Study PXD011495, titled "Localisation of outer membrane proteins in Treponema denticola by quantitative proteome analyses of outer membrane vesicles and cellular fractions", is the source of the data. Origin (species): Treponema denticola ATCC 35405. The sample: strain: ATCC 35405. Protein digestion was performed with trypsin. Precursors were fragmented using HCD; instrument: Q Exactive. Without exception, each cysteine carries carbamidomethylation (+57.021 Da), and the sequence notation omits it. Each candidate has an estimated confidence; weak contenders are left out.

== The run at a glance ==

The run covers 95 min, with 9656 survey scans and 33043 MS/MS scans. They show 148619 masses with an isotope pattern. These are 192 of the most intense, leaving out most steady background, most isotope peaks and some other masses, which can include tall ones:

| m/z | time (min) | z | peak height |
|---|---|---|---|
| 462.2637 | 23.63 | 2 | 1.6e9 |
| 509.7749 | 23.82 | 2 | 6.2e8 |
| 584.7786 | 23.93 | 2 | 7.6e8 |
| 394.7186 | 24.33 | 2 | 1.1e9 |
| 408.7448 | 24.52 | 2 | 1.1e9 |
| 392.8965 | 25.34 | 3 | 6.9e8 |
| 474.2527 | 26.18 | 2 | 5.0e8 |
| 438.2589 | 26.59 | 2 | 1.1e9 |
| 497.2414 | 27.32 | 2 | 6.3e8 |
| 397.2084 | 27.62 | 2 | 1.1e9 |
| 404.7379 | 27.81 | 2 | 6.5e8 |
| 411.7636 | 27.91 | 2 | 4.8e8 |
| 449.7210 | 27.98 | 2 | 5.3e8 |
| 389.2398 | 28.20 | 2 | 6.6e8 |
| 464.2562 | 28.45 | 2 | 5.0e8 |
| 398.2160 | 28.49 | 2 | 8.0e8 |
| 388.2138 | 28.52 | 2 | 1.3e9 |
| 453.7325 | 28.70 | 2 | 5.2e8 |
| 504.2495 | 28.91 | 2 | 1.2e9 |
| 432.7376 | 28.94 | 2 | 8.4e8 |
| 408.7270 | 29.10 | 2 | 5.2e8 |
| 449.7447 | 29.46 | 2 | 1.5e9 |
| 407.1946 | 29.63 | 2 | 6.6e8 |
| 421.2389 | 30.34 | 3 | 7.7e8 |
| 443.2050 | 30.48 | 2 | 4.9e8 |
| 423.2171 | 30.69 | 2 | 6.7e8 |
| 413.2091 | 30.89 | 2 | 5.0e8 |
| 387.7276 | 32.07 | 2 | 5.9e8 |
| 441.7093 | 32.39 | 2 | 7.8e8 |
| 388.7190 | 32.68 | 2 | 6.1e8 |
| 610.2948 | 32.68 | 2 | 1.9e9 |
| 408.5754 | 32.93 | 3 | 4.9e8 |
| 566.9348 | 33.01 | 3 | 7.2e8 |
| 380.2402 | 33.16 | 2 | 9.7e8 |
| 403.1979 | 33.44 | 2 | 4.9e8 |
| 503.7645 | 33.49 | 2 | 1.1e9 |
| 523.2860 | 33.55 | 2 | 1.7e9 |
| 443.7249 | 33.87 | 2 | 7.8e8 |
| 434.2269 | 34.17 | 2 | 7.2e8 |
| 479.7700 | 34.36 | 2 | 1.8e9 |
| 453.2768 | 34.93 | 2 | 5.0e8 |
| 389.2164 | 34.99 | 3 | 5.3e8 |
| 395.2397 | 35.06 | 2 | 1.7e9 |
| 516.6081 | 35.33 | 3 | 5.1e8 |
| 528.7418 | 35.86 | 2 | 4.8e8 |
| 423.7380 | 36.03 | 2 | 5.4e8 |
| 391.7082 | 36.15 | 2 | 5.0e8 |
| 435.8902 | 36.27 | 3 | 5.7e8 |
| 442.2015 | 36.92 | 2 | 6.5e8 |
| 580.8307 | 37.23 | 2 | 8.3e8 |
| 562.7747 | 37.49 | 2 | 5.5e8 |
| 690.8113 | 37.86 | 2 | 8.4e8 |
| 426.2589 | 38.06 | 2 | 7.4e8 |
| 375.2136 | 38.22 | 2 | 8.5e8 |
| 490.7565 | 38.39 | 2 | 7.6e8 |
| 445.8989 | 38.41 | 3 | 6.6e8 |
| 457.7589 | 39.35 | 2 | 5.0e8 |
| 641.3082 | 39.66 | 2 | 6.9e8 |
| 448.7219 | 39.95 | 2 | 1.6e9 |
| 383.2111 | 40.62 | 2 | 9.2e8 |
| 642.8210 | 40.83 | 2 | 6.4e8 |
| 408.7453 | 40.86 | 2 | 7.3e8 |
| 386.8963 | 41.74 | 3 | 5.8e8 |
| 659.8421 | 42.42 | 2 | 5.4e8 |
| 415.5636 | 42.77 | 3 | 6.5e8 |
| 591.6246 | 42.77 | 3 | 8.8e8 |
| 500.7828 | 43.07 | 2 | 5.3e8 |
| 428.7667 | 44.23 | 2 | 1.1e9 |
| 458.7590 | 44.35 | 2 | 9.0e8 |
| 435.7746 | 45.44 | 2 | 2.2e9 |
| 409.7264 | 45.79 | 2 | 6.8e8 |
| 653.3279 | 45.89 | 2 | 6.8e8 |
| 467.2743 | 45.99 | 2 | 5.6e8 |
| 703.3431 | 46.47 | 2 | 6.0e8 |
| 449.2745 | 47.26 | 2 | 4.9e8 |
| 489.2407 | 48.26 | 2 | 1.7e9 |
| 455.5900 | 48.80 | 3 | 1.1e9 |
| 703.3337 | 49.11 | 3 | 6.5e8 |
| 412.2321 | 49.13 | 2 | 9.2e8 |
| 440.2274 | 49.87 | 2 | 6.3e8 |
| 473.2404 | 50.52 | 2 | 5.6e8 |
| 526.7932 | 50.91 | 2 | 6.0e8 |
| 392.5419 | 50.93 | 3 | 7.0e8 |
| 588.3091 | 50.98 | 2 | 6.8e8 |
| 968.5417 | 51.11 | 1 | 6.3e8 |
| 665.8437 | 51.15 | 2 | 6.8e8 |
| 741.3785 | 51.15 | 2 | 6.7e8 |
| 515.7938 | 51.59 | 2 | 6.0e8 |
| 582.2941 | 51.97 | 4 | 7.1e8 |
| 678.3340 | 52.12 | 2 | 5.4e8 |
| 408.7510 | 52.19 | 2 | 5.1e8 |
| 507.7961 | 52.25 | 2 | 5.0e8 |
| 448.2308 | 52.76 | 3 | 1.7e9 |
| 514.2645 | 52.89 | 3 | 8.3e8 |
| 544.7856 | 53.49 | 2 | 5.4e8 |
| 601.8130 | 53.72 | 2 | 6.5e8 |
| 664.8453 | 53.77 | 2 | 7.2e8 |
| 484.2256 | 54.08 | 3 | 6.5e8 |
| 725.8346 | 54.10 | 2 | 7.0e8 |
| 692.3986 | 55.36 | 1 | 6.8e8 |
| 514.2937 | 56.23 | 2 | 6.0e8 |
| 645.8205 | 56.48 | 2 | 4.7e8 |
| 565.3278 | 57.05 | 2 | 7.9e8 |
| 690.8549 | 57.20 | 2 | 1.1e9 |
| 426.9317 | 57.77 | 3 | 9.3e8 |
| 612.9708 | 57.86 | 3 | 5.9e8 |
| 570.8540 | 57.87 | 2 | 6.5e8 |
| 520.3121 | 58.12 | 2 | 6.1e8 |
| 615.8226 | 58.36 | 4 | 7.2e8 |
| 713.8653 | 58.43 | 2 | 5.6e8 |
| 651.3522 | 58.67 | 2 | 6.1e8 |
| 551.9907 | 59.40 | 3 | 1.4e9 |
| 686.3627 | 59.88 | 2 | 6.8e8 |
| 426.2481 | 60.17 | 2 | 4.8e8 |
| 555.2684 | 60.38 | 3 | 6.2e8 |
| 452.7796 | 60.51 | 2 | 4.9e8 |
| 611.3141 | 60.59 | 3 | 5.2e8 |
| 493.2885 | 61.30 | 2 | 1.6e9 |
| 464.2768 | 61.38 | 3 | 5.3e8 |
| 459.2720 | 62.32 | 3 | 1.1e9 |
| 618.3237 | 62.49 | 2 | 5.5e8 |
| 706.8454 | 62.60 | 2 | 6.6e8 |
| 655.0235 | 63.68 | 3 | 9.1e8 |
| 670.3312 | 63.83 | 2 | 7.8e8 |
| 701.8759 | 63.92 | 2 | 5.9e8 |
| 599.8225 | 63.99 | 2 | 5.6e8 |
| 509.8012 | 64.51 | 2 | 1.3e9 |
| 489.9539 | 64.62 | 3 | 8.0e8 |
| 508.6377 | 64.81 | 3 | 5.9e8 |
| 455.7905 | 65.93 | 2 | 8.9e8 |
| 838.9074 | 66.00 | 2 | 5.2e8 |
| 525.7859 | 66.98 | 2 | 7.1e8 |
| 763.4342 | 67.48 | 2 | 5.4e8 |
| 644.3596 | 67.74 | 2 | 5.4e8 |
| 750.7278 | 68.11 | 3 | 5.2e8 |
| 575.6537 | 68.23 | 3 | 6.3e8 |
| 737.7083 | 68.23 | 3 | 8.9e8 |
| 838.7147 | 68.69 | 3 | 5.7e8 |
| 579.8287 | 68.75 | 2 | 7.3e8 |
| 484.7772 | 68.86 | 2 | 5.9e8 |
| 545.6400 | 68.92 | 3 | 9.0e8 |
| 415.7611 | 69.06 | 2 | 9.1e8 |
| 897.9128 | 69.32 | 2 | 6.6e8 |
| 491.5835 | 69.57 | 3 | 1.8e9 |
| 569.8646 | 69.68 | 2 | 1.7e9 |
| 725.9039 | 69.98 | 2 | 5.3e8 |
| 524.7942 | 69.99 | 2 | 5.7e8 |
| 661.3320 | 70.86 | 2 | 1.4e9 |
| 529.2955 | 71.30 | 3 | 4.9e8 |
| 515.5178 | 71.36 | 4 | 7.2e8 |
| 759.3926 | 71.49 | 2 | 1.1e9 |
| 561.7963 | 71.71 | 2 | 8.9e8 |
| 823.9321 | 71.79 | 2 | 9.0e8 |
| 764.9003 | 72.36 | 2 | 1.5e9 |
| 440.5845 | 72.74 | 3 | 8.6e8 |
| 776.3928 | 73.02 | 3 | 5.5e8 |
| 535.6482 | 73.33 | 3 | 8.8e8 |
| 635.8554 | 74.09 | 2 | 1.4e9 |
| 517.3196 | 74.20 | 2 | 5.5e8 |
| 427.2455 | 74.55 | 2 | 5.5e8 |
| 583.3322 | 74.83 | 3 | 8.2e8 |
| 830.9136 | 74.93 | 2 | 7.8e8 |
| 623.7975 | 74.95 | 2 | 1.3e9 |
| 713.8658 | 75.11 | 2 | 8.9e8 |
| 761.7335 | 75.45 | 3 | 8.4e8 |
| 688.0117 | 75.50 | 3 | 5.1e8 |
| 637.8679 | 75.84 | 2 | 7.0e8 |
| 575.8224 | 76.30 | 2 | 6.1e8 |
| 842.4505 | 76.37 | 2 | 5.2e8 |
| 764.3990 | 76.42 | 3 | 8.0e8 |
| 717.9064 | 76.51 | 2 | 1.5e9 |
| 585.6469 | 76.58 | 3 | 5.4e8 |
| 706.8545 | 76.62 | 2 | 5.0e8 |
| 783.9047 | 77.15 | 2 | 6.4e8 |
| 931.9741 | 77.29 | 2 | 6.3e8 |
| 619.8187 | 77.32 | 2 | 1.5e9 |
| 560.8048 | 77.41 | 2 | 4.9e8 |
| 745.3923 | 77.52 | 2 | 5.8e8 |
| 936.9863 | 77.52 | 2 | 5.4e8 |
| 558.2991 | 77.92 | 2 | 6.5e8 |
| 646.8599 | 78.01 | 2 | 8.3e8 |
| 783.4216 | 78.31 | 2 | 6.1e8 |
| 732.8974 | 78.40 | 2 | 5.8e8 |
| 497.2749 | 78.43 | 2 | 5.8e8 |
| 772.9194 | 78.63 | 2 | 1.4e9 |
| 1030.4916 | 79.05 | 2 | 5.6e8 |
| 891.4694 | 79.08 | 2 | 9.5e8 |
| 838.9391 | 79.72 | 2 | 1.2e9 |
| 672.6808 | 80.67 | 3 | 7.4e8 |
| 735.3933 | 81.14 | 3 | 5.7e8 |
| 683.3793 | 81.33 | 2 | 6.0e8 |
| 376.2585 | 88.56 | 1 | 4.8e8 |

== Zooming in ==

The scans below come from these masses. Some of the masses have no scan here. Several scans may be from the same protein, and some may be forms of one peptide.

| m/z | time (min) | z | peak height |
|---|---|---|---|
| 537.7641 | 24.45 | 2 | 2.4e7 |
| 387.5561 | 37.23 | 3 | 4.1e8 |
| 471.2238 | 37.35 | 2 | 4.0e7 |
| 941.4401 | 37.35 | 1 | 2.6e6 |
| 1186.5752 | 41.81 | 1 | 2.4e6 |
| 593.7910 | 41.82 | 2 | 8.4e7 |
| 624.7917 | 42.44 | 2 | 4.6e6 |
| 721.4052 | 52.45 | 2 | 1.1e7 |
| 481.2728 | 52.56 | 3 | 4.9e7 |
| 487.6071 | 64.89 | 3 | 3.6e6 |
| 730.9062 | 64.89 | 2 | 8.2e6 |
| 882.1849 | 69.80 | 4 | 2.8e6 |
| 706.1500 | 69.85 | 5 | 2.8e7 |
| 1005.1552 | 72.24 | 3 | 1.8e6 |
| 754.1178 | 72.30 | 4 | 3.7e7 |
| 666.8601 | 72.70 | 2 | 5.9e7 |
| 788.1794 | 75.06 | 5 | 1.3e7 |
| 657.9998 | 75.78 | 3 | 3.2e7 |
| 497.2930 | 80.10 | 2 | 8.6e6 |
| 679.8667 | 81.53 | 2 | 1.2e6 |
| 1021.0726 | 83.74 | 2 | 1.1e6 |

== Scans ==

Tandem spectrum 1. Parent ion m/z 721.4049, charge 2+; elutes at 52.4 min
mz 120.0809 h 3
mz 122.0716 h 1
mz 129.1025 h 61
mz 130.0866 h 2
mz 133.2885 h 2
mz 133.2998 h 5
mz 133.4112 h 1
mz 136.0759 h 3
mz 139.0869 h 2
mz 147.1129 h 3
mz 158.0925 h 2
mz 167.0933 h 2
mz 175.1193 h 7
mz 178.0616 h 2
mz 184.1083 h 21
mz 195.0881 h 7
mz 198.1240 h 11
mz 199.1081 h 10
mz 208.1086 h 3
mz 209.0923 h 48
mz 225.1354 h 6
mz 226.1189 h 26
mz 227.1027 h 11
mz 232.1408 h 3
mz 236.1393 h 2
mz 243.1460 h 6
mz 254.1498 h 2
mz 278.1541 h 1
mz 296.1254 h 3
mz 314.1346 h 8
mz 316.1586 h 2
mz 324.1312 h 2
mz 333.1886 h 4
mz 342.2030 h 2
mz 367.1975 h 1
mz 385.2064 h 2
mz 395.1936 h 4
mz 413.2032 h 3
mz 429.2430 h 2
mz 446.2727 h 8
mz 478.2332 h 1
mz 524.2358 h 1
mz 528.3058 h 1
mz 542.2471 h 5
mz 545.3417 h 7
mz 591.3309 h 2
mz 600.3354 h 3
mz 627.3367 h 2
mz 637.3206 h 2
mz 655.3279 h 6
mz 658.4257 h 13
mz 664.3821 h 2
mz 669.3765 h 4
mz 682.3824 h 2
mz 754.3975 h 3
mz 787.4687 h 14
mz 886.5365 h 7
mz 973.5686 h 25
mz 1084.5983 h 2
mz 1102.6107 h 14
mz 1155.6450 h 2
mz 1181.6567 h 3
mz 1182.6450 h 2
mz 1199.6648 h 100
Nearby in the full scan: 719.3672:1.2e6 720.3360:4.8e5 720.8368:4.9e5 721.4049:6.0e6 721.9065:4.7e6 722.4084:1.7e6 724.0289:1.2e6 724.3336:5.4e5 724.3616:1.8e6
Peak assignments:
mz,ion
175.1193,y_1
232.1408,y_2
333.1886,y_3
446.2727,y_4
545.3417,y_5
658.4257,y_6
787.4687,y_7
886.5365,y_8
973.5686,y_9
1102.6107,y_10
1199.6648,y_11
600.3354,y_11 2+
664.3821,y_12 2+
243.1460,b_2
158.0925,y_1-NH3
316.1586,y_3-NH3
429.2430,y_4-NH3
1084.5983,y_10-H2O
1181.6567,y_11-H2O
1182.6450,y_11-NH3
591.3309,y_11-H2O 2+
225.1354,b_2-H2O
226.1189,b_2-NH3
199.1081,internal-PE-CO
209.0923,internal-PE-H2O
227.1027,internal-PE
296.1254,internal-PES-H2O
314.1346,internal-PES
342.2030,internal-VEL
413.2032,internal-PESV
542.2471,internal-PESVE
655.3279,internal-PESVEL
Candidate: NKPESVELVLTGR
Confidence: 99%
Runners-up: n/a
Source protein: corrinoid adenosyltransferase (cobO, Q73R81)

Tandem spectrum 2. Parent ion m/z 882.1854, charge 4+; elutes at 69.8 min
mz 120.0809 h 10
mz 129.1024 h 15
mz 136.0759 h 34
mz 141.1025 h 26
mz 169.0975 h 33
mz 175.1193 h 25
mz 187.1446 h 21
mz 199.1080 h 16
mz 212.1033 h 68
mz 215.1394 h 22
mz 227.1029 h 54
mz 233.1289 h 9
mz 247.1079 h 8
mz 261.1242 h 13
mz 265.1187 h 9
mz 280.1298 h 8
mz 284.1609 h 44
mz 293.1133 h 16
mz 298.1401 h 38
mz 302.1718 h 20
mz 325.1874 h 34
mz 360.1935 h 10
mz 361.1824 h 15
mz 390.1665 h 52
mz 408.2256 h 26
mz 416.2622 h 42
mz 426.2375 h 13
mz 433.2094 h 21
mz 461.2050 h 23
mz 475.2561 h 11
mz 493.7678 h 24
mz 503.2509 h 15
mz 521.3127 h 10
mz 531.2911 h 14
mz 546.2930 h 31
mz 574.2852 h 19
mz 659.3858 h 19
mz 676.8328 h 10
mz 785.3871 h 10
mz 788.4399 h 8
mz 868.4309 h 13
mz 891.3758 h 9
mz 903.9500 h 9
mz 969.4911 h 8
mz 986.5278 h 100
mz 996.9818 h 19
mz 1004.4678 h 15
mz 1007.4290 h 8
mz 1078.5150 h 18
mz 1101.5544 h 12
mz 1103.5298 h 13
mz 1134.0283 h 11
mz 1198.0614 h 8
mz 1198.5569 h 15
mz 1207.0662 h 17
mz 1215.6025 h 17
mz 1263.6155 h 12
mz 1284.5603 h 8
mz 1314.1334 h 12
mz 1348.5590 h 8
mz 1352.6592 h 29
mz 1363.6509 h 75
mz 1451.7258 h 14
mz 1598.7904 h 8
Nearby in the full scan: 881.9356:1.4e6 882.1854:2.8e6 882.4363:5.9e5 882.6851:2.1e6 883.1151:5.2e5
Peak assignments:
mz,ion
175.1193,y_1
416.2622,y_3
531.2911,y_4
659.3858,y_5
986.5278,y_8
493.7678,y_8 2+
1101.5544,y_9
1215.6025,y_10
1352.6592,y_11
676.8328,y_11 2+
1451.7258,y_12
1598.7904,y_13
868.4309,y_14 2+
903.9500,y_15 2+
996.9818,y_17 2+
1078.5150,y_18 2+
1207.0662,y_20 2+
1263.6155,y_21 2+
1314.1334,y_22 2+
169.0975,b_2
298.1401,b_3
461.2050,b_4
574.2852,b_5
785.3871,b_7
1134.0283,y_19-NH3 2+
1198.0614,y_20-H2O 2+
280.1298,b_3-H2O
141.1025,a_2
433.2094,a_4
546.2930,a_5
187.1446,internal-LT-CO
199.1080,internal-PT
212.1033,internal-PN
215.1394,internal-LT
227.1029,internal-PE
265.1187,internal-EY-CO
293.1133,internal-EY
325.1874,internal-LPN
390.1665,internal-PEY
426.2375,internal-PNLT
503.2509,internal-PEYL
120.0809,Imm-F
136.0759,Imm-Y
1198.5569,y_20-H2O 2+ 13C
Candidate: APEYLPNLTIEQYGEAHFVHNDPTEKDIQR selected as M+1
Confidence: 99%
Runners-up: n/a
Source protein: corrinoid adenosyltransferase (cobO, Q73R81)

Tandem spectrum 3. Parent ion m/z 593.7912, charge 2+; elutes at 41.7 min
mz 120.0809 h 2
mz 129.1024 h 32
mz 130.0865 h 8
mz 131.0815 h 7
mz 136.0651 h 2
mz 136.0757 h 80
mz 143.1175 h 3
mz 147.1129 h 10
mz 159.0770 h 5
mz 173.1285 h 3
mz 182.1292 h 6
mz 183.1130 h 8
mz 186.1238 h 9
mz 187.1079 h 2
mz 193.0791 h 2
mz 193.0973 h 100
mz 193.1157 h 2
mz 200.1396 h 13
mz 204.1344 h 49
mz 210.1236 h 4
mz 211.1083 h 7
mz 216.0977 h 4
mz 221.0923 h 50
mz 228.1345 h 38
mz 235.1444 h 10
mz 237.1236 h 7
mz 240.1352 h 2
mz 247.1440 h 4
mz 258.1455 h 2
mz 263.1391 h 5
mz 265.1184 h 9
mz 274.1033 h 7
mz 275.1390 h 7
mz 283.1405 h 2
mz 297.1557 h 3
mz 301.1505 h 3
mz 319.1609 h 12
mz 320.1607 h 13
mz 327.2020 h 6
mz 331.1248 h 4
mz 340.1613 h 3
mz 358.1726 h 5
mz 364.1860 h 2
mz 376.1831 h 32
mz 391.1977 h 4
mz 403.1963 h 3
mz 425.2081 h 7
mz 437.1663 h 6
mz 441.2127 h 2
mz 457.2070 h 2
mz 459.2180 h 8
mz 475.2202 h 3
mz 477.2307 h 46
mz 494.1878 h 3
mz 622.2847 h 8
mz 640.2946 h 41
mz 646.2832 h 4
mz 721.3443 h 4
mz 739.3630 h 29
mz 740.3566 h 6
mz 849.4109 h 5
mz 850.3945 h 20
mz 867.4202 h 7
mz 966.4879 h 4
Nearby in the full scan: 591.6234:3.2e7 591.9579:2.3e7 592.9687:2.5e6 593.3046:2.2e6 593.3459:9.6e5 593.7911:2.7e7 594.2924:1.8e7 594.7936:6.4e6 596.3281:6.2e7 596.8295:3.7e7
Peak assignments:
mz,ion
147.1129,y_1
204.1344,y_2
319.1609,y_3
376.1831,y_4
477.2307,y_5
640.2946,y_6
739.3630,y_7
867.4202,y_8
966.4879,y_9
221.0923,b_2
320.1607,b_3
129.1024,y_1-H2O
130.0865,y_1-NH3
186.1238,y_2-H2O
187.1079,y_2-NH3
301.1505,y_3-H2O
358.1726,y_4-H2O
459.2180,y_5-H2O
622.2847,y_6-H2O
849.4109,y_8-H2O
425.2081,y_8-H2O 2+
193.0973,a_2
131.0815,internal-TG-CO
159.0770,internal-TG
200.1396,internal-VQ-CO
228.1345,internal-VQ
235.1444,internal-YV-CO
237.1236,internal-YT-CO
263.1391,internal-YV
265.1184,internal-YT
274.1033,internal-TGD
327.2020,internal-VQV
331.1248,internal-TGDG
364.1860,internal-VYT
391.1977,internal-YVQ
437.1663,internal-YTGD
136.0757,Imm-Y
Candidate: GYVQVYTGDGK
Confidence: 99%
Runners-up: n/a
Source protein: corrinoid adenosyltransferase (cobO, Q73R81)

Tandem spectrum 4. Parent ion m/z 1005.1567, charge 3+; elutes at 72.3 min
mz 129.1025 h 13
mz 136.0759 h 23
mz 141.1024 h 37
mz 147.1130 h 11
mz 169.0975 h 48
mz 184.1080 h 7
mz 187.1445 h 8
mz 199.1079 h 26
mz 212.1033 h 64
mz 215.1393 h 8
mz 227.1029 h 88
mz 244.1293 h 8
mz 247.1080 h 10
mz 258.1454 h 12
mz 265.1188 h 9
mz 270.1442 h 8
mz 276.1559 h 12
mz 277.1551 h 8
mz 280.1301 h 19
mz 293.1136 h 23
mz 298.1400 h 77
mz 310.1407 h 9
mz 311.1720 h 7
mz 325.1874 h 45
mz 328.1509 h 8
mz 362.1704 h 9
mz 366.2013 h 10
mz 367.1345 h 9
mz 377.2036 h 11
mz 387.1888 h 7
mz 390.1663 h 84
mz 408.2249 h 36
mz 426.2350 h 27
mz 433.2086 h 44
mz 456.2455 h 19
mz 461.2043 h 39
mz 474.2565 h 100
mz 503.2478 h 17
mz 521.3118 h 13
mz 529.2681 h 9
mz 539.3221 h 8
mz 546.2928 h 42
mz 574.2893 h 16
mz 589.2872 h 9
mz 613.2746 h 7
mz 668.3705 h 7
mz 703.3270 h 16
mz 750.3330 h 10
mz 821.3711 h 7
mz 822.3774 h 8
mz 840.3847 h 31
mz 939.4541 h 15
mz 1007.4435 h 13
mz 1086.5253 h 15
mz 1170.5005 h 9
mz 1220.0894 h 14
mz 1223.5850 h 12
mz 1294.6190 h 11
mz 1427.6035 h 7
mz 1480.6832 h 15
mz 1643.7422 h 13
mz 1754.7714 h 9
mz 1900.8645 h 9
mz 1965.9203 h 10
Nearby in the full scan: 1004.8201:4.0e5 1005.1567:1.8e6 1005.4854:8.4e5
Peak assignments:
mz,ion
147.1130,y_1
276.1559,y_2
377.2036,y_3
474.2565,y_4
589.2872,y_5
703.3270,y_6
840.3847,y_7
939.4541,y_8
1086.5253,y_9
1223.5850,y_10
1294.6190,y_11
1480.6832,y_13
1643.7422,y_14
822.3774,y_14 2+
1900.8645,y_16
1220.0894,y_21 2+
169.0975,b_2
298.1400,b_3
461.2043,b_4
574.2893,b_5
129.1025,y_1-H2O
258.1454,y_2-H2O
456.2455,y_4-H2O
1754.7714,y_15-NH3
280.1301,b_3-H2O
141.1024,a_2
270.1442,a_3
433.2086,a_4
546.2928,a_5
184.1080,internal-PN-CO
187.1445,internal-LT-CO
199.1079,internal-PT
212.1033,internal-PN
215.1393,internal-LT
227.1029,internal-PE
265.1188,internal-EY-CO
277.1551,internal-YL
293.1136,internal-EY
310.1407,internal-PTE-H2O
325.1874,internal-LPN
328.1509,internal-PTE
367.1345,internal-HND
390.1663,internal-PEY
426.2350,internal-PNLT
503.2478,internal-PEYL
539.3221,internal-PNLTI
136.0759,Imm-Y
Candidate: APEYLPNLTIEQYGEAHFVHNDPTEK selected as M+1
Confidence: 99%
Runners-up: n/a
Source protein: corrinoid adenosyltransferase (cobO, Q73R81)

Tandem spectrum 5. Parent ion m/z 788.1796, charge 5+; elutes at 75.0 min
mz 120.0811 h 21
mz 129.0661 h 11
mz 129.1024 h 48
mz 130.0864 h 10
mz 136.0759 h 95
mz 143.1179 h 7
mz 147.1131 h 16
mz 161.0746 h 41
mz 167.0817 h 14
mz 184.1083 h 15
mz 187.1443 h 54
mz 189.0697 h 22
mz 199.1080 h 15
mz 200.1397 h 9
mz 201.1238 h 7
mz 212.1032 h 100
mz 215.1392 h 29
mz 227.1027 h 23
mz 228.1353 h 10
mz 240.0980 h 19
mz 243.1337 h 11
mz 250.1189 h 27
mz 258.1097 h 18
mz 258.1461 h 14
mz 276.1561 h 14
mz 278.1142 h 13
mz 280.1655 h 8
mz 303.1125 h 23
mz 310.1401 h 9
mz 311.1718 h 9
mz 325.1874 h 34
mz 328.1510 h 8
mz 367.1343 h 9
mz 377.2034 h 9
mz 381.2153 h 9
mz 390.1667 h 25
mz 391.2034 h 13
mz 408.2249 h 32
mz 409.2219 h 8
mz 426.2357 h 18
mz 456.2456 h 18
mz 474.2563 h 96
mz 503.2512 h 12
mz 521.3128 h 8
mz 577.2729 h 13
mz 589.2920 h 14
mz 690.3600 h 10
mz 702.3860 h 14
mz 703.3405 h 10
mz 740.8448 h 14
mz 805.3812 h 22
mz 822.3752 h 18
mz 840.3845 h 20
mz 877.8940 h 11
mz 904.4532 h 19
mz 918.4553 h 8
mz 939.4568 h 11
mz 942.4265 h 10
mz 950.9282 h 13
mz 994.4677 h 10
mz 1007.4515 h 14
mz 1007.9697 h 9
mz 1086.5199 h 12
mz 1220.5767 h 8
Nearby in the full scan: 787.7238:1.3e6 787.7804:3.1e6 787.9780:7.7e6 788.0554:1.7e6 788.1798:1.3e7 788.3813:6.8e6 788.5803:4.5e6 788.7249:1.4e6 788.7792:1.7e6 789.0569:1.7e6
Peak assignments:
mz,ion
147.1131,y_1
276.1561,y_2
377.2034,y_3
474.2563,y_4
840.3845,y_7
939.4568,y_8
1086.5199,y_9
740.8448,y_13 2+
822.3752,y_14 2+
950.9282,y_16 2+
189.0697,b_2
303.1125,b_3
994.4677,b_9
129.1024,y_1-H2O
130.0864,y_1-NH3
258.1461,y_2-H2O
456.2456,y_4-H2O
877.8940,y_15-NH3 2+
161.0746,a_2
184.1083,internal-PN-CO
187.1443,internal-LT-CO
199.1080,internal-PT
200.1397,internal-KA
212.1032,internal-PN
215.1392,internal-LT
227.1027,internal-PE
228.1353,internal-NL
240.0980,internal-EQ-H2O
243.1337,internal-EL
250.1189,internal-NY-CO
258.1097,internal-EQ
278.1142,internal-NY
310.1401,internal-PTE-H2O
325.1874,internal-LPN
328.1510,internal-PTE
367.1343,internal-HND
390.1667,internal-PEY
426.2357,internal-KAPE
503.2512,internal-PEYL
120.0811,Imm-F
136.0759,Imm-Y
Candidate: GMNYSELKAPEYLPNLTIEQYGEAHFVHNDPTEK selected as M+2
Confidence: 85%
Runners-up: n/a
Source protein: corrinoid adenosyltransferase (cobO, Q73R81)

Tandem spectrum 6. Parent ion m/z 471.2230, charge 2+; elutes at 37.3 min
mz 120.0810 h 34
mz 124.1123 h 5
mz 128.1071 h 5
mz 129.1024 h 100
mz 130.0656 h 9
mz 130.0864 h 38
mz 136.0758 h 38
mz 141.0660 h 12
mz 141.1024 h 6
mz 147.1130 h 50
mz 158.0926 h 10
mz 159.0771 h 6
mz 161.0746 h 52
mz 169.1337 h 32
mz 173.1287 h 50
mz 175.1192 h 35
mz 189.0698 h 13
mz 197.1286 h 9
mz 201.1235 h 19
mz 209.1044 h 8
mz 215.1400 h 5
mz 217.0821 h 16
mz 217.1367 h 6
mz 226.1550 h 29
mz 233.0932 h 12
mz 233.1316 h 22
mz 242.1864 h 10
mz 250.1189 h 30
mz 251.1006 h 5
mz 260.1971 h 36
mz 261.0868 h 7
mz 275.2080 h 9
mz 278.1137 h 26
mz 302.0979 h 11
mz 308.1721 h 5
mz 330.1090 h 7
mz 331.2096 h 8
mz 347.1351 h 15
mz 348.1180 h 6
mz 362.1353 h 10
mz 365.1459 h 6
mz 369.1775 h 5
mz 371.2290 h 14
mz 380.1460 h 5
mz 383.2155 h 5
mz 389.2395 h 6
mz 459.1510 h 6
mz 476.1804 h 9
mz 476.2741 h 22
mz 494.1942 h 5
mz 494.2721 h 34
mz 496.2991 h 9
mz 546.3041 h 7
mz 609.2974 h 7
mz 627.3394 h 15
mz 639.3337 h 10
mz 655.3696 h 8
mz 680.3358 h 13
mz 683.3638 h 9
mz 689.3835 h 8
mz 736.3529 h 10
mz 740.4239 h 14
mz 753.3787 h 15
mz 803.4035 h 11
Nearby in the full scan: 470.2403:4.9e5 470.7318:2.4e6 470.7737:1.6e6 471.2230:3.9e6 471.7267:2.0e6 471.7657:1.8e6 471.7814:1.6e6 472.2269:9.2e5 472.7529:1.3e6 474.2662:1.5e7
Peak assignments:
mz,ion
147.1130,y_1
260.1971,y_2
389.2395,y_3
476.2741,y_4
639.3337,y_5
753.3787,y_6
189.0698,b_2
129.1024,y_1-H2O
130.0864,y_1-NH3
242.1864,y_2-H2O
371.2290,y_3-H2O
736.3529,y_6-NH3
161.0746,a_2
347.1351,internal-NYS-H2O
362.1353,internal-YSE-H2O
365.1459,internal-NYS
380.1460,internal-YSE
136.0758,Imm-Y
Candidate: GMNYSELK
Confidence: 99%
Runners-up: n/a
Source protein: corrinoid adenosyltransferase (cobO, Q73R81)

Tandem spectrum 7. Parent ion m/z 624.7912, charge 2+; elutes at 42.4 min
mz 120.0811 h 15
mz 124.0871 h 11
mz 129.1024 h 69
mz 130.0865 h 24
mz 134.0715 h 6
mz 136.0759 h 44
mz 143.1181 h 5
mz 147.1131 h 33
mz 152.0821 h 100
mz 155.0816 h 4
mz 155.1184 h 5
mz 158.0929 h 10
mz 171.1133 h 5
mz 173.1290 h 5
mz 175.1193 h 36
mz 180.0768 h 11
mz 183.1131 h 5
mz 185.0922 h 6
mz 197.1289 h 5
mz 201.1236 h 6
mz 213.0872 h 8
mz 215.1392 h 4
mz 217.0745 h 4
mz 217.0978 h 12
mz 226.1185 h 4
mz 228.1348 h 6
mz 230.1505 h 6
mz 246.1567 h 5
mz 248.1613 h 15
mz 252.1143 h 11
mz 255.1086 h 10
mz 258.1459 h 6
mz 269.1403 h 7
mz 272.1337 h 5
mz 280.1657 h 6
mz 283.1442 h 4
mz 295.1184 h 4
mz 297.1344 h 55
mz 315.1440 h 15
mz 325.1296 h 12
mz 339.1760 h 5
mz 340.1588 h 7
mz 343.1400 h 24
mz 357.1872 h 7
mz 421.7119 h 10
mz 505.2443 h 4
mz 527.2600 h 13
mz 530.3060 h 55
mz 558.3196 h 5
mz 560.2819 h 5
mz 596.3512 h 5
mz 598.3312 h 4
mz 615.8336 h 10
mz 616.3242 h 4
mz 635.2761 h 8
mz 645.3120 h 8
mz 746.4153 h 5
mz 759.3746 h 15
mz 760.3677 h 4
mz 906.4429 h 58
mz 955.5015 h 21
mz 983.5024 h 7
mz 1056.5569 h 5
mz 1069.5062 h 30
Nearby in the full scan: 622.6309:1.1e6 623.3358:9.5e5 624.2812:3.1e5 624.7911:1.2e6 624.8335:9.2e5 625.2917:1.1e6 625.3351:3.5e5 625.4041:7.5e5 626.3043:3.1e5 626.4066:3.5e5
Peak assignments:
mz,ion
175.1193,y_1
246.1567,y_2
530.3060,y_5
759.3746,y_7
906.4429,y_8
1069.5062,y_9
180.0768,b_1
343.1400,b_2
158.0929,y_1-NH3
357.1872,y_3-NH3
325.1296,b_2-H2O
152.0821,a_1
315.1440,a_2
228.1348,internal-VQ
120.0811,Imm-F
136.0759,Imm-Y
Candidate: [Acetyl]-HYFNDGVQAR
Confidence: 85%
Runners-up: n/a
Source protein: corrinoid adenosyltransferase (cobO, Q73R81)

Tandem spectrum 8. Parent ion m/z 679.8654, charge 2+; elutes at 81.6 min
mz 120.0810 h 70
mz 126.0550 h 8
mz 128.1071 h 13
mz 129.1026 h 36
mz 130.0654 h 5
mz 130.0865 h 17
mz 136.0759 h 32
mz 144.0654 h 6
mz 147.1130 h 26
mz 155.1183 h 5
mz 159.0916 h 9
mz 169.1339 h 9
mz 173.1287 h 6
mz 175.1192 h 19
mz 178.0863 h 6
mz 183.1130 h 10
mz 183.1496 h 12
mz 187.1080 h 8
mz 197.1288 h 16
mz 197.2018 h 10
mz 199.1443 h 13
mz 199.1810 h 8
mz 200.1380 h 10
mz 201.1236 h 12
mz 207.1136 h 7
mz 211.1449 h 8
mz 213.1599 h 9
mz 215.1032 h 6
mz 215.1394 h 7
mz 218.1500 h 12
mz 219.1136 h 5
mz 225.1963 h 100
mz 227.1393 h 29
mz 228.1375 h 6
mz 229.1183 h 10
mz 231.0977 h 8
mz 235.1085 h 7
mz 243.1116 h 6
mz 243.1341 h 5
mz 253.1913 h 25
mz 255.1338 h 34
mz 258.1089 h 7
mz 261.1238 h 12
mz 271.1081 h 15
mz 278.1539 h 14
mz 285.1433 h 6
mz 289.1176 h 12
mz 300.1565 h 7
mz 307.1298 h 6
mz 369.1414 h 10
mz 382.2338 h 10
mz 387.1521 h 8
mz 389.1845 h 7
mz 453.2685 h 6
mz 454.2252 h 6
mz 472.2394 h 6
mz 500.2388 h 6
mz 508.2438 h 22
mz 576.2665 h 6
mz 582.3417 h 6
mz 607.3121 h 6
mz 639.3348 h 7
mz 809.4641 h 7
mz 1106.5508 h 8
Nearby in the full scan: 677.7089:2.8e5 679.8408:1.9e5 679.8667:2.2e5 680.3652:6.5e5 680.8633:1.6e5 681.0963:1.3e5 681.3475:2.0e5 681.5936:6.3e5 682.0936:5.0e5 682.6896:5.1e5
Peak assignments:
mz,ion
147.1130,y_1
278.1539,y_2
508.2438,y_4
607.3121,y_5
253.1913,b_2
382.2338,b_3
453.2685,b_4
639.3348,b_6
129.1026,y_1-H2O
130.0865,y_1-NH3
261.1238,y_2-NH3
389.1845,y_3-H2O
225.1963,a_2
258.1089,internal-AAD
300.1565,internal-ADL
387.1521,internal-EAAD
Candidate: [Delta:H(2)C(2)]-IIEAADLVTEMK
Confidence: 90%
Runners-up: n/a
Source protein: corrinoid adenosyltransferase (cobO, Q73R81)

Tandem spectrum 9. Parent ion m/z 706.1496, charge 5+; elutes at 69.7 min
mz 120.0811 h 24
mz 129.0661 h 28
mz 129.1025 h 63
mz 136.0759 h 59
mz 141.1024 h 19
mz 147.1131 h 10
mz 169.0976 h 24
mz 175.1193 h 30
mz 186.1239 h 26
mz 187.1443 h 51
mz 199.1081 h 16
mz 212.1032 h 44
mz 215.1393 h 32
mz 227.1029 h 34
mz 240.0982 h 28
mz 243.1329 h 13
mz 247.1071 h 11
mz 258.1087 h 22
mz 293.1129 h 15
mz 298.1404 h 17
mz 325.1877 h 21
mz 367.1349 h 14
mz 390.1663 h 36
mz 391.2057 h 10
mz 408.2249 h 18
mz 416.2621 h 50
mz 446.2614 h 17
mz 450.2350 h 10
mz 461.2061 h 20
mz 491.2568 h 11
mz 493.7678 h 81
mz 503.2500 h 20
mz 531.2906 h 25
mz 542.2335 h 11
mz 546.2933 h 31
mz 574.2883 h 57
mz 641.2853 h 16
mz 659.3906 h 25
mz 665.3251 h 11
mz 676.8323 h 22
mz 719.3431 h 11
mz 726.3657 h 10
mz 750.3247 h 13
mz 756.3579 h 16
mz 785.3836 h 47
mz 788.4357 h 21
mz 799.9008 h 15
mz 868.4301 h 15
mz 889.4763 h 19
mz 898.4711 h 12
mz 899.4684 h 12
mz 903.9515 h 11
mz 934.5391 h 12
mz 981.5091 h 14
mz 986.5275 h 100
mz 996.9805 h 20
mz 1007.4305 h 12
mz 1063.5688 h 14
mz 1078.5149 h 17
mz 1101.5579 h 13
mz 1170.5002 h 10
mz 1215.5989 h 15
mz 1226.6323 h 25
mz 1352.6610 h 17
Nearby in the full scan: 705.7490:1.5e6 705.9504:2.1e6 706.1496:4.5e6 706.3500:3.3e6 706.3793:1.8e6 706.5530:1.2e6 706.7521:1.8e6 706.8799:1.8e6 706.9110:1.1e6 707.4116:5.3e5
Peak assignments:
mz,ion
175.1193,y_1
416.2621,y_3
531.2906,y_4
659.3906,y_5
889.4763,y_7
986.5275,y_8
493.7678,y_8 2+
1101.5579,y_9
1215.5989,y_10
1352.6610,y_11
676.8323,y_11 2+
726.3657,y_12 2+
799.9008,y_13 2+
868.4301,y_14 2+
903.9515,y_15 2+
996.9805,y_17 2+
1078.5149,y_18 2+
719.3431,y_18 3+
169.0976,b_2
298.1404,b_3
461.2061,b_4
574.2883,b_5
785.3836,b_7
898.4711,b_8
981.5091,b_9-H2O
141.1024,a_2
546.2933,a_5
187.1443,internal-LT-CO
199.1081,internal-PT
212.1032,internal-PN
215.1393,internal-LT
227.1029,internal-PE
240.0982,internal-EQ-H2O
243.1329,internal-IE
258.1087,internal-EQ
293.1129,internal-EY
325.1877,internal-LPN
367.1349,internal-HND
390.1663,internal-PEY
503.2500,internal-PEYL
120.0811,Imm-F
136.0759,Imm-Y
899.4684,b_8 13C
Candidate: APEYLPNLTIEQYGEAHFVHNDPTEKDIQR selected as M+2
Confidence: 98%
Runners-up: n/a
Source protein: corrinoid adenosyltransferase (cobO, Q73R81)

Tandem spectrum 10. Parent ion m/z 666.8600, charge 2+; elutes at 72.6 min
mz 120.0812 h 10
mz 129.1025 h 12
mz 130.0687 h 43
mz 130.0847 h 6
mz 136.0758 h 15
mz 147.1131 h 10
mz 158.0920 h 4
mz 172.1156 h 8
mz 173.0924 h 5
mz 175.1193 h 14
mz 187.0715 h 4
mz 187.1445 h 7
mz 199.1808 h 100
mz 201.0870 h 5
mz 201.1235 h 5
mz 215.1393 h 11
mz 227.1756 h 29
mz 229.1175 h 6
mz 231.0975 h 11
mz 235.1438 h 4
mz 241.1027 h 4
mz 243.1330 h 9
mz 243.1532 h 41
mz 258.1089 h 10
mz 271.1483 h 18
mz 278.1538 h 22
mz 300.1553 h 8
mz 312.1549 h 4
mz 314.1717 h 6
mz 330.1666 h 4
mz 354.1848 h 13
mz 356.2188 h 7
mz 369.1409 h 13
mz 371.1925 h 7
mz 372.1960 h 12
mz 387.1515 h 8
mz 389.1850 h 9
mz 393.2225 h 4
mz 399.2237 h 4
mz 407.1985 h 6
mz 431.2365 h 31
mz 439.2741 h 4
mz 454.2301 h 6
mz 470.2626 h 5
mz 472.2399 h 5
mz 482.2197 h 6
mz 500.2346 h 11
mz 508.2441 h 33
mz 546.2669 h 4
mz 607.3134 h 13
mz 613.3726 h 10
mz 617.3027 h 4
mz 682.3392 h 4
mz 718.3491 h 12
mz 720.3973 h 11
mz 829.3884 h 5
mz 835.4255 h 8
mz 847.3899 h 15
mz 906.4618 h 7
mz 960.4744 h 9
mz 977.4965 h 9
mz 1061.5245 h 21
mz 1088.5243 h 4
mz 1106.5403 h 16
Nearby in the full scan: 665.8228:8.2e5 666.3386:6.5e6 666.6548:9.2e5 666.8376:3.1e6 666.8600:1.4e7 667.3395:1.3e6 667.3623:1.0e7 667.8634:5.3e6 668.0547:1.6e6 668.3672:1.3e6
Against scan 8, the neutral mass is about 26.01 Da lighter. Recurring here: scan 8's y_1, y_2, y_4 and y_5. Moved by the same mass: that scan's b_2 to 227.1756, b_3 to 356.2188.
Peak assignments:
mz,ion
147.1131,y_1
278.1538,y_2
407.1985,y_3
508.2441,y_4
607.3134,y_5
720.3973,y_6
835.4255,y_7
906.4618,y_8
977.4965,y_9
1106.5403,y_10
227.1756,b_2
356.2188,b_3
129.1025,y_1-H2O
130.0847,y_1-NH3
389.1850,y_3-H2O
960.4744,y_9-NH3
1088.5243,y_10-H2O
199.1808,a_2
258.1089,internal-AAD
300.1553,internal-ADL
312.1549,internal-VTE-H2O
314.1717,internal-IEA
330.1666,internal-VTE
371.1925,internal-AADL
387.1515,internal-EAAD
399.2237,internal-ADLV
Candidate: IIEAADLVTEMK
Confidence: 99%
Runners-up: n/a
Source protein: corrinoid adenosyltransferase (cobO, Q73R81)

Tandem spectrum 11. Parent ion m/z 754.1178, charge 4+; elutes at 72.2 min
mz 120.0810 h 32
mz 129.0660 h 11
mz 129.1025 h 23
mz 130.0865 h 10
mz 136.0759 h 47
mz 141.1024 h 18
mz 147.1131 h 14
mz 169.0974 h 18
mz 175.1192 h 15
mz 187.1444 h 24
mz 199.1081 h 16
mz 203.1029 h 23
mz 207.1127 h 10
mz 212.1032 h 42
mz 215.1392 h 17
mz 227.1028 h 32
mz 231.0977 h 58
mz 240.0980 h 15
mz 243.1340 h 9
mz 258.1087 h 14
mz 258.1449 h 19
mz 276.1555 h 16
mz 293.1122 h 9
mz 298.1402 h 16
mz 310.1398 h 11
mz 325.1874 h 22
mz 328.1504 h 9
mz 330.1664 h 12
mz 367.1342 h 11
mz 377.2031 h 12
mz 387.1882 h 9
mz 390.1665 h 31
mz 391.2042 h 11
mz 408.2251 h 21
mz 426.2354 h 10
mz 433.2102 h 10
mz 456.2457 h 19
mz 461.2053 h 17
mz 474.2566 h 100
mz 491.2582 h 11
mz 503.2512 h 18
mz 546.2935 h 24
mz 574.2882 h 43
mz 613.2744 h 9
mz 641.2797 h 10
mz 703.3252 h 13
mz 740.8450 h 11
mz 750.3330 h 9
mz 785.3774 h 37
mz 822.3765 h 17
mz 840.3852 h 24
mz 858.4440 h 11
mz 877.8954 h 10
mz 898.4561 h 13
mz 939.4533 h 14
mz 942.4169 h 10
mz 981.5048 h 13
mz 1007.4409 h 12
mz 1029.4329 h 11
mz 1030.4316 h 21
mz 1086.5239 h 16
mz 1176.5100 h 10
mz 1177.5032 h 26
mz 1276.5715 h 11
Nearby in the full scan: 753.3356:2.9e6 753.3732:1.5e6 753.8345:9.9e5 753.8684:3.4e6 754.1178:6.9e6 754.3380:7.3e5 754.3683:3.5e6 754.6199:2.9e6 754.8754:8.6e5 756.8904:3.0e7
Peak assignments:
mz,ion
147.1131,y_1
276.1555,y_2
377.2031,y_3
474.2566,y_4
703.3252,y_6
840.3852,y_7
939.4533,y_8
1086.5239,y_9
740.8450,y_13 2+
822.3765,y_14 2+
169.0974,b_2
298.1402,b_3
461.2053,b_4
574.2882,b_5
785.3774,b_7
129.1025,y_1-H2O
130.0865,y_1-NH3
258.1449,y_2-H2O
456.2457,y_4-H2O
877.8954,y_15-NH3 2+
942.4169,y_16-NH3 2+
981.5048,b_9-H2O
141.1024,a_2
433.2102,a_4
546.2935,a_5
187.1444,internal-LT-CO
199.1081,internal-PT
203.1029,internal-TE-CO
212.1032,internal-PN
215.1392,internal-LT
227.1028,internal-PE
231.0977,internal-TE
240.0980,internal-EQ-H2O
243.1340,internal-IE
258.1087,internal-EQ
293.1122,internal-EY
310.1398,internal-PTE-H2O
325.1874,internal-LPN
328.1504,internal-PTE
367.1342,internal-HND
390.1665,internal-PEY
426.2354,internal-PNLT
503.2512,internal-PEYL
120.0810,Imm-F
136.0759,Imm-Y
Candidate: APEYLPNLTIEQYGEAHFVHNDPTEK selected as M+1
Confidence: 98%
Runners-up: n/a
Source protein: corrinoid adenosyltransferase (cobO, Q73R81)

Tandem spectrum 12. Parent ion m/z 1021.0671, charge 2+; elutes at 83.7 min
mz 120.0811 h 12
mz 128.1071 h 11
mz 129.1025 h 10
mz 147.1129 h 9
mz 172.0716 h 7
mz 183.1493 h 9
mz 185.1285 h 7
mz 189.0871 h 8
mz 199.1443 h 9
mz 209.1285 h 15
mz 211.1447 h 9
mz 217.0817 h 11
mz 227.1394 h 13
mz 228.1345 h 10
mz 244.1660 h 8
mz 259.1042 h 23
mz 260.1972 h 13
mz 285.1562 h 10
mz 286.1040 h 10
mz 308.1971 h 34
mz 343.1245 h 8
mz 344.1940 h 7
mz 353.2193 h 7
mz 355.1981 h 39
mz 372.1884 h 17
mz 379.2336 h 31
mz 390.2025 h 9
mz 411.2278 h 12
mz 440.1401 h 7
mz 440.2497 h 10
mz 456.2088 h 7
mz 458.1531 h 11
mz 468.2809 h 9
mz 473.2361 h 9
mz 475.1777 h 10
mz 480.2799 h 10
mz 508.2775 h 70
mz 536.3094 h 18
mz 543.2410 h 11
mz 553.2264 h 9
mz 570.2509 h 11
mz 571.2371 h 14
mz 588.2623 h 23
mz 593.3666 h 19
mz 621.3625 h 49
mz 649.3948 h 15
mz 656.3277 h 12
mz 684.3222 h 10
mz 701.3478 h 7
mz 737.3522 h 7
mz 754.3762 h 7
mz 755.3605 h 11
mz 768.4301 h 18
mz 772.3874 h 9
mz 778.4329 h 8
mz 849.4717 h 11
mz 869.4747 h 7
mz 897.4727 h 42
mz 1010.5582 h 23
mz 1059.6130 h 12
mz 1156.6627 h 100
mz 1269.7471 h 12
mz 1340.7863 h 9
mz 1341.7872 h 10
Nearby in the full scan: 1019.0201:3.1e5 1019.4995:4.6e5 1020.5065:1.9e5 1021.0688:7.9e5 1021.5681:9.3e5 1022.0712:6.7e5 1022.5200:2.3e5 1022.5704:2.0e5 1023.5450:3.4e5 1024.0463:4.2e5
Peak assignments:
mz,ion
147.1129,y_1
260.1972,y_2
536.3094,y_4
649.3948,y_5
778.4329,y_6
849.4717,y_7
1059.6130,y_9
1156.6627,y_10
1269.7471,y_11
1340.7863,y_12
217.0817,b_2
475.1777,b_5
588.2623,b_6
701.3478,b_7
772.3874,b_8
129.1025,y_1-H2O
286.1040,b_3-H2O
343.1245,b_4-H2O
458.1531,b_5-NH3
570.2509,b_6-H2O
571.2371,b_6-NH3
684.3222,b_7-NH3
754.3762,b_8-H2O
755.3605,b_8-NH3
189.0871,a_2
259.1042,internal-SGN
285.1562,internal-GNL
308.1971,internal-LPP
372.1884,internal-SGNL
379.2336,internal-ALPP
390.2025,internal-EIF
411.2278,internal-PIAE
508.2775,internal-PPIAE
621.3625,internal-PPIAEI
120.0811,Imm-F
1341.7872,y_12 13C
Candidate: DTSGNLLALPPIAEIFELK
Confidence: 99%
Runners-up: n/a
Source protein: Branched-chain amino acid ABC transporter, permease protein (TDE_0953, Q73P46)

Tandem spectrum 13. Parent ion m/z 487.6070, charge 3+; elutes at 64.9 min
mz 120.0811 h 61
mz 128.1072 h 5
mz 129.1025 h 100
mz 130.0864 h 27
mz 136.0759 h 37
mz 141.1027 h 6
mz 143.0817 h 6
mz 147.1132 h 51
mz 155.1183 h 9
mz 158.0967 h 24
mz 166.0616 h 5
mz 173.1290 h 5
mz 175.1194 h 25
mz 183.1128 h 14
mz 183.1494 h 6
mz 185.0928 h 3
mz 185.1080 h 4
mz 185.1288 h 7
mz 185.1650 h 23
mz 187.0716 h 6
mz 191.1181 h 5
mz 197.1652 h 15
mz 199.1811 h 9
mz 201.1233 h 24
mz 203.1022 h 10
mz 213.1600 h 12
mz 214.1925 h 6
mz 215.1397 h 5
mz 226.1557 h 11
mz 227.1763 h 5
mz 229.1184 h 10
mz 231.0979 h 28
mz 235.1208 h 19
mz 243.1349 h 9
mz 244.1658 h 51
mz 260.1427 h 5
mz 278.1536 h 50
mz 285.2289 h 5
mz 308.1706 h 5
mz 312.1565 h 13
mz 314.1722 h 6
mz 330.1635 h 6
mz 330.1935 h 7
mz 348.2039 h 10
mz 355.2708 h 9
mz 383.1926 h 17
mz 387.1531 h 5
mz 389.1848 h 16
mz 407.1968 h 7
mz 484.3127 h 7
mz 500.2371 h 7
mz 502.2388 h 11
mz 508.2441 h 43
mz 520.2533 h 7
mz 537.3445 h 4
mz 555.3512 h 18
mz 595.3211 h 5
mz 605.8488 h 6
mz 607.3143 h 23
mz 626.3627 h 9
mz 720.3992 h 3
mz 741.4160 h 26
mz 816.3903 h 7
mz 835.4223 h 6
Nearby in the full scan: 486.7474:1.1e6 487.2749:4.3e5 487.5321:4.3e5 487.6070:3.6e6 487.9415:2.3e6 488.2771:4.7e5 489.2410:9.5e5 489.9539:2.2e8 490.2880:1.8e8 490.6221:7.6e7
Relative to scan 10, this peptide measures about 128.09 Da heavier. The peaks in common include that scan's y_1, y_2, y_3, y_4, y_5, y_6 and y_7. Moved by the same mass: scan 10's b_2 to 355.2708 (b_3 here), b_3 to 484.3127 (b_4 here).
Peak assignments:
mz,ion
147.1132,y_1
278.1536,y_2
407.1968,y_3
508.2441,y_4
607.3143,y_5
720.3992,y_6
835.4223,y_7
355.2708,b_3
484.3127,b_4
555.3512,b_5
741.4160,b_7
129.1025,y_1-H2O
130.0864,y_1-NH3
260.1427,y_2-H2O
389.1848,y_3-H2O
537.3445,b_5-H2O
214.1925,a_2
314.1722,internal-IEA
387.1531,internal-EAAD
Candidate: KIIEAADLVTEMK
Confidence: 99%
Runners-up: n/a
Source protein: corrinoid adenosyltransferase (cobO, Q73R81)

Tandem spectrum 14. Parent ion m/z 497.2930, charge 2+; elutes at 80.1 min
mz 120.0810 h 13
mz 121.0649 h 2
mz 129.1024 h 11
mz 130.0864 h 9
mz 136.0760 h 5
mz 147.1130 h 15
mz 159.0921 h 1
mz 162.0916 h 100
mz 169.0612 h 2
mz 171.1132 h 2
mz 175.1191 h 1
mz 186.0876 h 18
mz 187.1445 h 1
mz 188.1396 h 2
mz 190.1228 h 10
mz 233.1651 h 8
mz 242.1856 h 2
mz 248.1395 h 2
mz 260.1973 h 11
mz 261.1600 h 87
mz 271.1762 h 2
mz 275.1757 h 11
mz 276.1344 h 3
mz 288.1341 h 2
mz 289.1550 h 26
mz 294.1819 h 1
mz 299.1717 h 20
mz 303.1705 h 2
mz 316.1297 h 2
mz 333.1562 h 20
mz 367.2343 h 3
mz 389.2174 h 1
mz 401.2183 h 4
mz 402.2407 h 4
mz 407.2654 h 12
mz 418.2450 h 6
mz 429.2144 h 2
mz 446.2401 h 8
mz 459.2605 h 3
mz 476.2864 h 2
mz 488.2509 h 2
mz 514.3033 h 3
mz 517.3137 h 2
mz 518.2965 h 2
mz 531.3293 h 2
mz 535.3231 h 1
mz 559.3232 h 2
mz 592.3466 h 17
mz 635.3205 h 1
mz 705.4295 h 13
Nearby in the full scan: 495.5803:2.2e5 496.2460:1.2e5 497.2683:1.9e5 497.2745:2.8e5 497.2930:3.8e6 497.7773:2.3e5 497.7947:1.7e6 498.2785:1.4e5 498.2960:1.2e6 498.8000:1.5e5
Peak assignments:
mz,ion
147.1130,y_1
260.1973,y_2
407.2654,y_3
535.3231,y_4
592.3466,y_5
705.4295,y_6
289.1550,b_2
402.2407,b_3
459.2605,b_4
129.1024,y_1-H2O
130.0864,y_1-NH3
242.1856,y_2-H2O
517.3137,y_4-H2O
518.2965,y_4-NH3
261.1600,a_2
171.1132,internal-IG
186.0876,internal-GQ
248.1395,internal-QF-CO
276.1344,internal-QF
299.1717,internal-IGQ
333.1562,internal-GQF
389.2174,internal-QFL
446.2401,internal-IGQF
120.0810,Imm-F
136.0760,Imm-Y
Candidate: [Delta:H(2)C(2)]-VYIGQFLK
Confidence: 90%
Runners-up: n/a
Source protein: corrinoid adenosyltransferase (cobO, Q73R81)

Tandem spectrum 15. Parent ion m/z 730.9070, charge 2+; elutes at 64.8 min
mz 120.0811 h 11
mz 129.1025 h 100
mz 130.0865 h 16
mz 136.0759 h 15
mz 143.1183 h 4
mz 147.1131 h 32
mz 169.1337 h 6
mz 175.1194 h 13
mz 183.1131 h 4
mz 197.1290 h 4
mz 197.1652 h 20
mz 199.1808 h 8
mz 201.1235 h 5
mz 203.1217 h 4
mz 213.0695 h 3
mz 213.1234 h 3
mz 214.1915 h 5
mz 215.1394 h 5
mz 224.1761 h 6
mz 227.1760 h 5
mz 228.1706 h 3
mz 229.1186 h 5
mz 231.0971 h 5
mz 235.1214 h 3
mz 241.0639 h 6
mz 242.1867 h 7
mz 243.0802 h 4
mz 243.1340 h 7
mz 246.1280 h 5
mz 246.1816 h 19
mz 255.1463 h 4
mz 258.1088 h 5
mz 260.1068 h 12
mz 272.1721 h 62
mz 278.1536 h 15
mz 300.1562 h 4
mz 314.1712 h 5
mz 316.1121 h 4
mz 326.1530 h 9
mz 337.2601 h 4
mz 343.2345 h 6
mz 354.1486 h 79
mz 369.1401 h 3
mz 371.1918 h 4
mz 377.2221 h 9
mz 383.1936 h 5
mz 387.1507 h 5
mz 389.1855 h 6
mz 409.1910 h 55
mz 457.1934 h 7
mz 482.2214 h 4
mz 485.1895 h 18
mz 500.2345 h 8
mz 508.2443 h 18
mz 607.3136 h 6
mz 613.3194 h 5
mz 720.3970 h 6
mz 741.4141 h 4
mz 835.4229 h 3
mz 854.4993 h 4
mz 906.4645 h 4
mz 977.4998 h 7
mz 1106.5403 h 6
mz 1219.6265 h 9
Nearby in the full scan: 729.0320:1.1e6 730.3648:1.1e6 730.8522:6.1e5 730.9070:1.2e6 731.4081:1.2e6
Same neutral mass as scan 13, at another charge and at about the same time. The peaks in common include scan 13's b_7, y_1, y_2, y_4, y_5, y_6 and y_7.
Peak assignments:
mz,ion
147.1131,y_1
278.1536,y_2
508.2443,y_4
607.3136,y_5
720.3970,y_6
835.4229,y_7
906.4645,y_8
977.4998,y_9
1106.5403,y_10
1219.6265,y_11
242.1867,b_2
741.4141,b_7
854.4993,b_8
129.1025,y_1-H2O
130.0865,y_1-NH3
389.1855,y_3-H2O
224.1761,b_2-H2O
337.2601,b_3-H2O
214.1915,a_2
258.1088,internal-AAD
300.1562,internal-ADL
314.1712,internal-IEA
371.1918,internal-AADL
387.1507,internal-EAAD
Candidate: KIIEAADLVTEMK
Confidence: 99%
Runners-up: n/a
Source protein: corrinoid adenosyltransferase (cobO, Q73R81)

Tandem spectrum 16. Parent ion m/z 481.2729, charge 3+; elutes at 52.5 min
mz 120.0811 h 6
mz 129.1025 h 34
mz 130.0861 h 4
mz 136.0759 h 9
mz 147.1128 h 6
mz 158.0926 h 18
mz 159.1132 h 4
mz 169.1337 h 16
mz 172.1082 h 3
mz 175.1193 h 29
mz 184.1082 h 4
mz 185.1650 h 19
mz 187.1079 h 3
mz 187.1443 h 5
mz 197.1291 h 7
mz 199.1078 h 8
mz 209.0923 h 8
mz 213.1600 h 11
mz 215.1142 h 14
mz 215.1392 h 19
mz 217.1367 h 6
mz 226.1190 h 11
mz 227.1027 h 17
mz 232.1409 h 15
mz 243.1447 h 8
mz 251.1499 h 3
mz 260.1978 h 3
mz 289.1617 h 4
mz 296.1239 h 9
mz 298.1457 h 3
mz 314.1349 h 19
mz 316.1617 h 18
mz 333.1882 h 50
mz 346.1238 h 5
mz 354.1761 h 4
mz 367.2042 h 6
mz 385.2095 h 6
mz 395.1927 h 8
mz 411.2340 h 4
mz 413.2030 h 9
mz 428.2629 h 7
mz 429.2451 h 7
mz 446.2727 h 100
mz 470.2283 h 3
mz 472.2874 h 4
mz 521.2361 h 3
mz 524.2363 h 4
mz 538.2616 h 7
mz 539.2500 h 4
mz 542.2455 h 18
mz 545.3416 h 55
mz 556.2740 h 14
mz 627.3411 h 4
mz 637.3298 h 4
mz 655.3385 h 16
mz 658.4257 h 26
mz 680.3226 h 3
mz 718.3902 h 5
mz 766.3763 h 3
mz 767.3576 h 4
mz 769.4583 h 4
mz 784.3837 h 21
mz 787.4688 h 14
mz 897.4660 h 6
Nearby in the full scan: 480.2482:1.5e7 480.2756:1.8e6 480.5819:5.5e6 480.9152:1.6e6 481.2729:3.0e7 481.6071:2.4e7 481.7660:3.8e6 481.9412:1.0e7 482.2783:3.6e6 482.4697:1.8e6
The same neutral mass as scan 1, at another charge and at about the same time. The peaks in common include scan 1's b_2, y_1, y_2, y_3, y_4, y_5, y_6 and y_7.
Peak assignments:
mz,ion
175.1193,y_1
232.1409,y_2
333.1882,y_3
446.2727,y_4
545.3416,y_5
658.4257,y_6
787.4688,y_7
243.1447,b_2
556.2740,b_5
655.3385,b_6
784.3837,b_7
897.4660,b_8
158.0926,y_1-NH3
215.1142,y_2-NH3
316.1617,y_3-NH3
428.2629,y_4-H2O
429.2451,y_4-NH3
769.4583,y_7-H2O
226.1190,b_2-NH3
538.2616,b_5-H2O
539.2500,b_5-NH3
637.3298,b_6-H2O
766.3763,b_7-H2O
767.3576,b_7-NH3
159.1132,internal-SV-CO
185.1650,internal-LV-CO
187.1079,internal-SV
187.1443,internal-LT-CO
197.1291,internal-LT-H2O
199.1078,internal-PE-CO
209.0923,internal-PE-H2O
213.1600,internal-LV
215.1392,internal-LT
227.1027,internal-PE
296.1239,internal-PES-H2O
314.1349,internal-PES
413.2030,internal-PESV
542.2455,internal-PESVE
Candidate: NKPESVELVLTGR
Confidence: 98%
Runners-up: n/a
Source protein: corrinoid adenosyltransferase (cobO, Q73R81)

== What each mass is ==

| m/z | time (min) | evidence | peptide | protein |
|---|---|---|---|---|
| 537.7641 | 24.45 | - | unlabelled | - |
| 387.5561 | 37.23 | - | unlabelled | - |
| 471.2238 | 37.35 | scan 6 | GMNYSELK | cobO |
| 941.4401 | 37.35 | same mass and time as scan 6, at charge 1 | GMNYSELK | cobO |
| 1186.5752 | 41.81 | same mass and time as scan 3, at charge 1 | GYVQVYTGDGK | cobO |
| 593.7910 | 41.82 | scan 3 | GYVQVYTGDGK | cobO |
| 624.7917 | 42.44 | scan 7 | [Acetyl]-HYFNDGVQAR | cobO |
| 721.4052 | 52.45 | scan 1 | NKPESVELVLTGR | cobO |
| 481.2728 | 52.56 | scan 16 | NKPESVELVLTGR | cobO |
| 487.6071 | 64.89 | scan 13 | KIIEAADLVTEMK | cobO |
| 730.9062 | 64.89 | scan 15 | KIIEAADLVTEMK | cobO |
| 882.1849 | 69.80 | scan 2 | APEYLPNLTIEQYGEAHFVHNDPTEKDIQR selected as M+1 | cobO |
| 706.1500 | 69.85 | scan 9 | APEYLPNLTIEQYGEAHFVHNDPTEKDIQR selected as M+2 | cobO |
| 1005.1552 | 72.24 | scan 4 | APEYLPNLTIEQYGEAHFVHNDPTEK selected as M+1 | cobO |
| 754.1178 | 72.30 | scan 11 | APEYLPNLTIEQYGEAHFVHNDPTEK selected as M+1 | cobO |
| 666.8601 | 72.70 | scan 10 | IIEAADLVTEMK | cobO |
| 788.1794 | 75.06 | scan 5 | GMNYSELKAPEYLPNLTIEQYGEAHFVHNDPTEK selected as M+2 | cobO |
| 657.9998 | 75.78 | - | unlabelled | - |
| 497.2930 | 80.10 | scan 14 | [Delta:H(2)C(2)]-VYIGQFLK | cobO |
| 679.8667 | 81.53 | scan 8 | [Delta:H(2)C(2)]-IIEAADLVTEMK | cobO |
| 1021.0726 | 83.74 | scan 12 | DTSGNLLALPPIAEIFELK | Branched-chain amino acid ABC transporter, permease protein (Q73P46) |

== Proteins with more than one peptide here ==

- Scans 1, 2, 3, 4, 5, 6, 7, 8, 9, 10, 11, 13, 14, 15 and 16: 10 peptides of corrinoid adenosyltransferase (cobO, Q73R81). These scans cover residues 4-14, 34-79, 124-136, 141-153 and 157-166 of its 171 residues.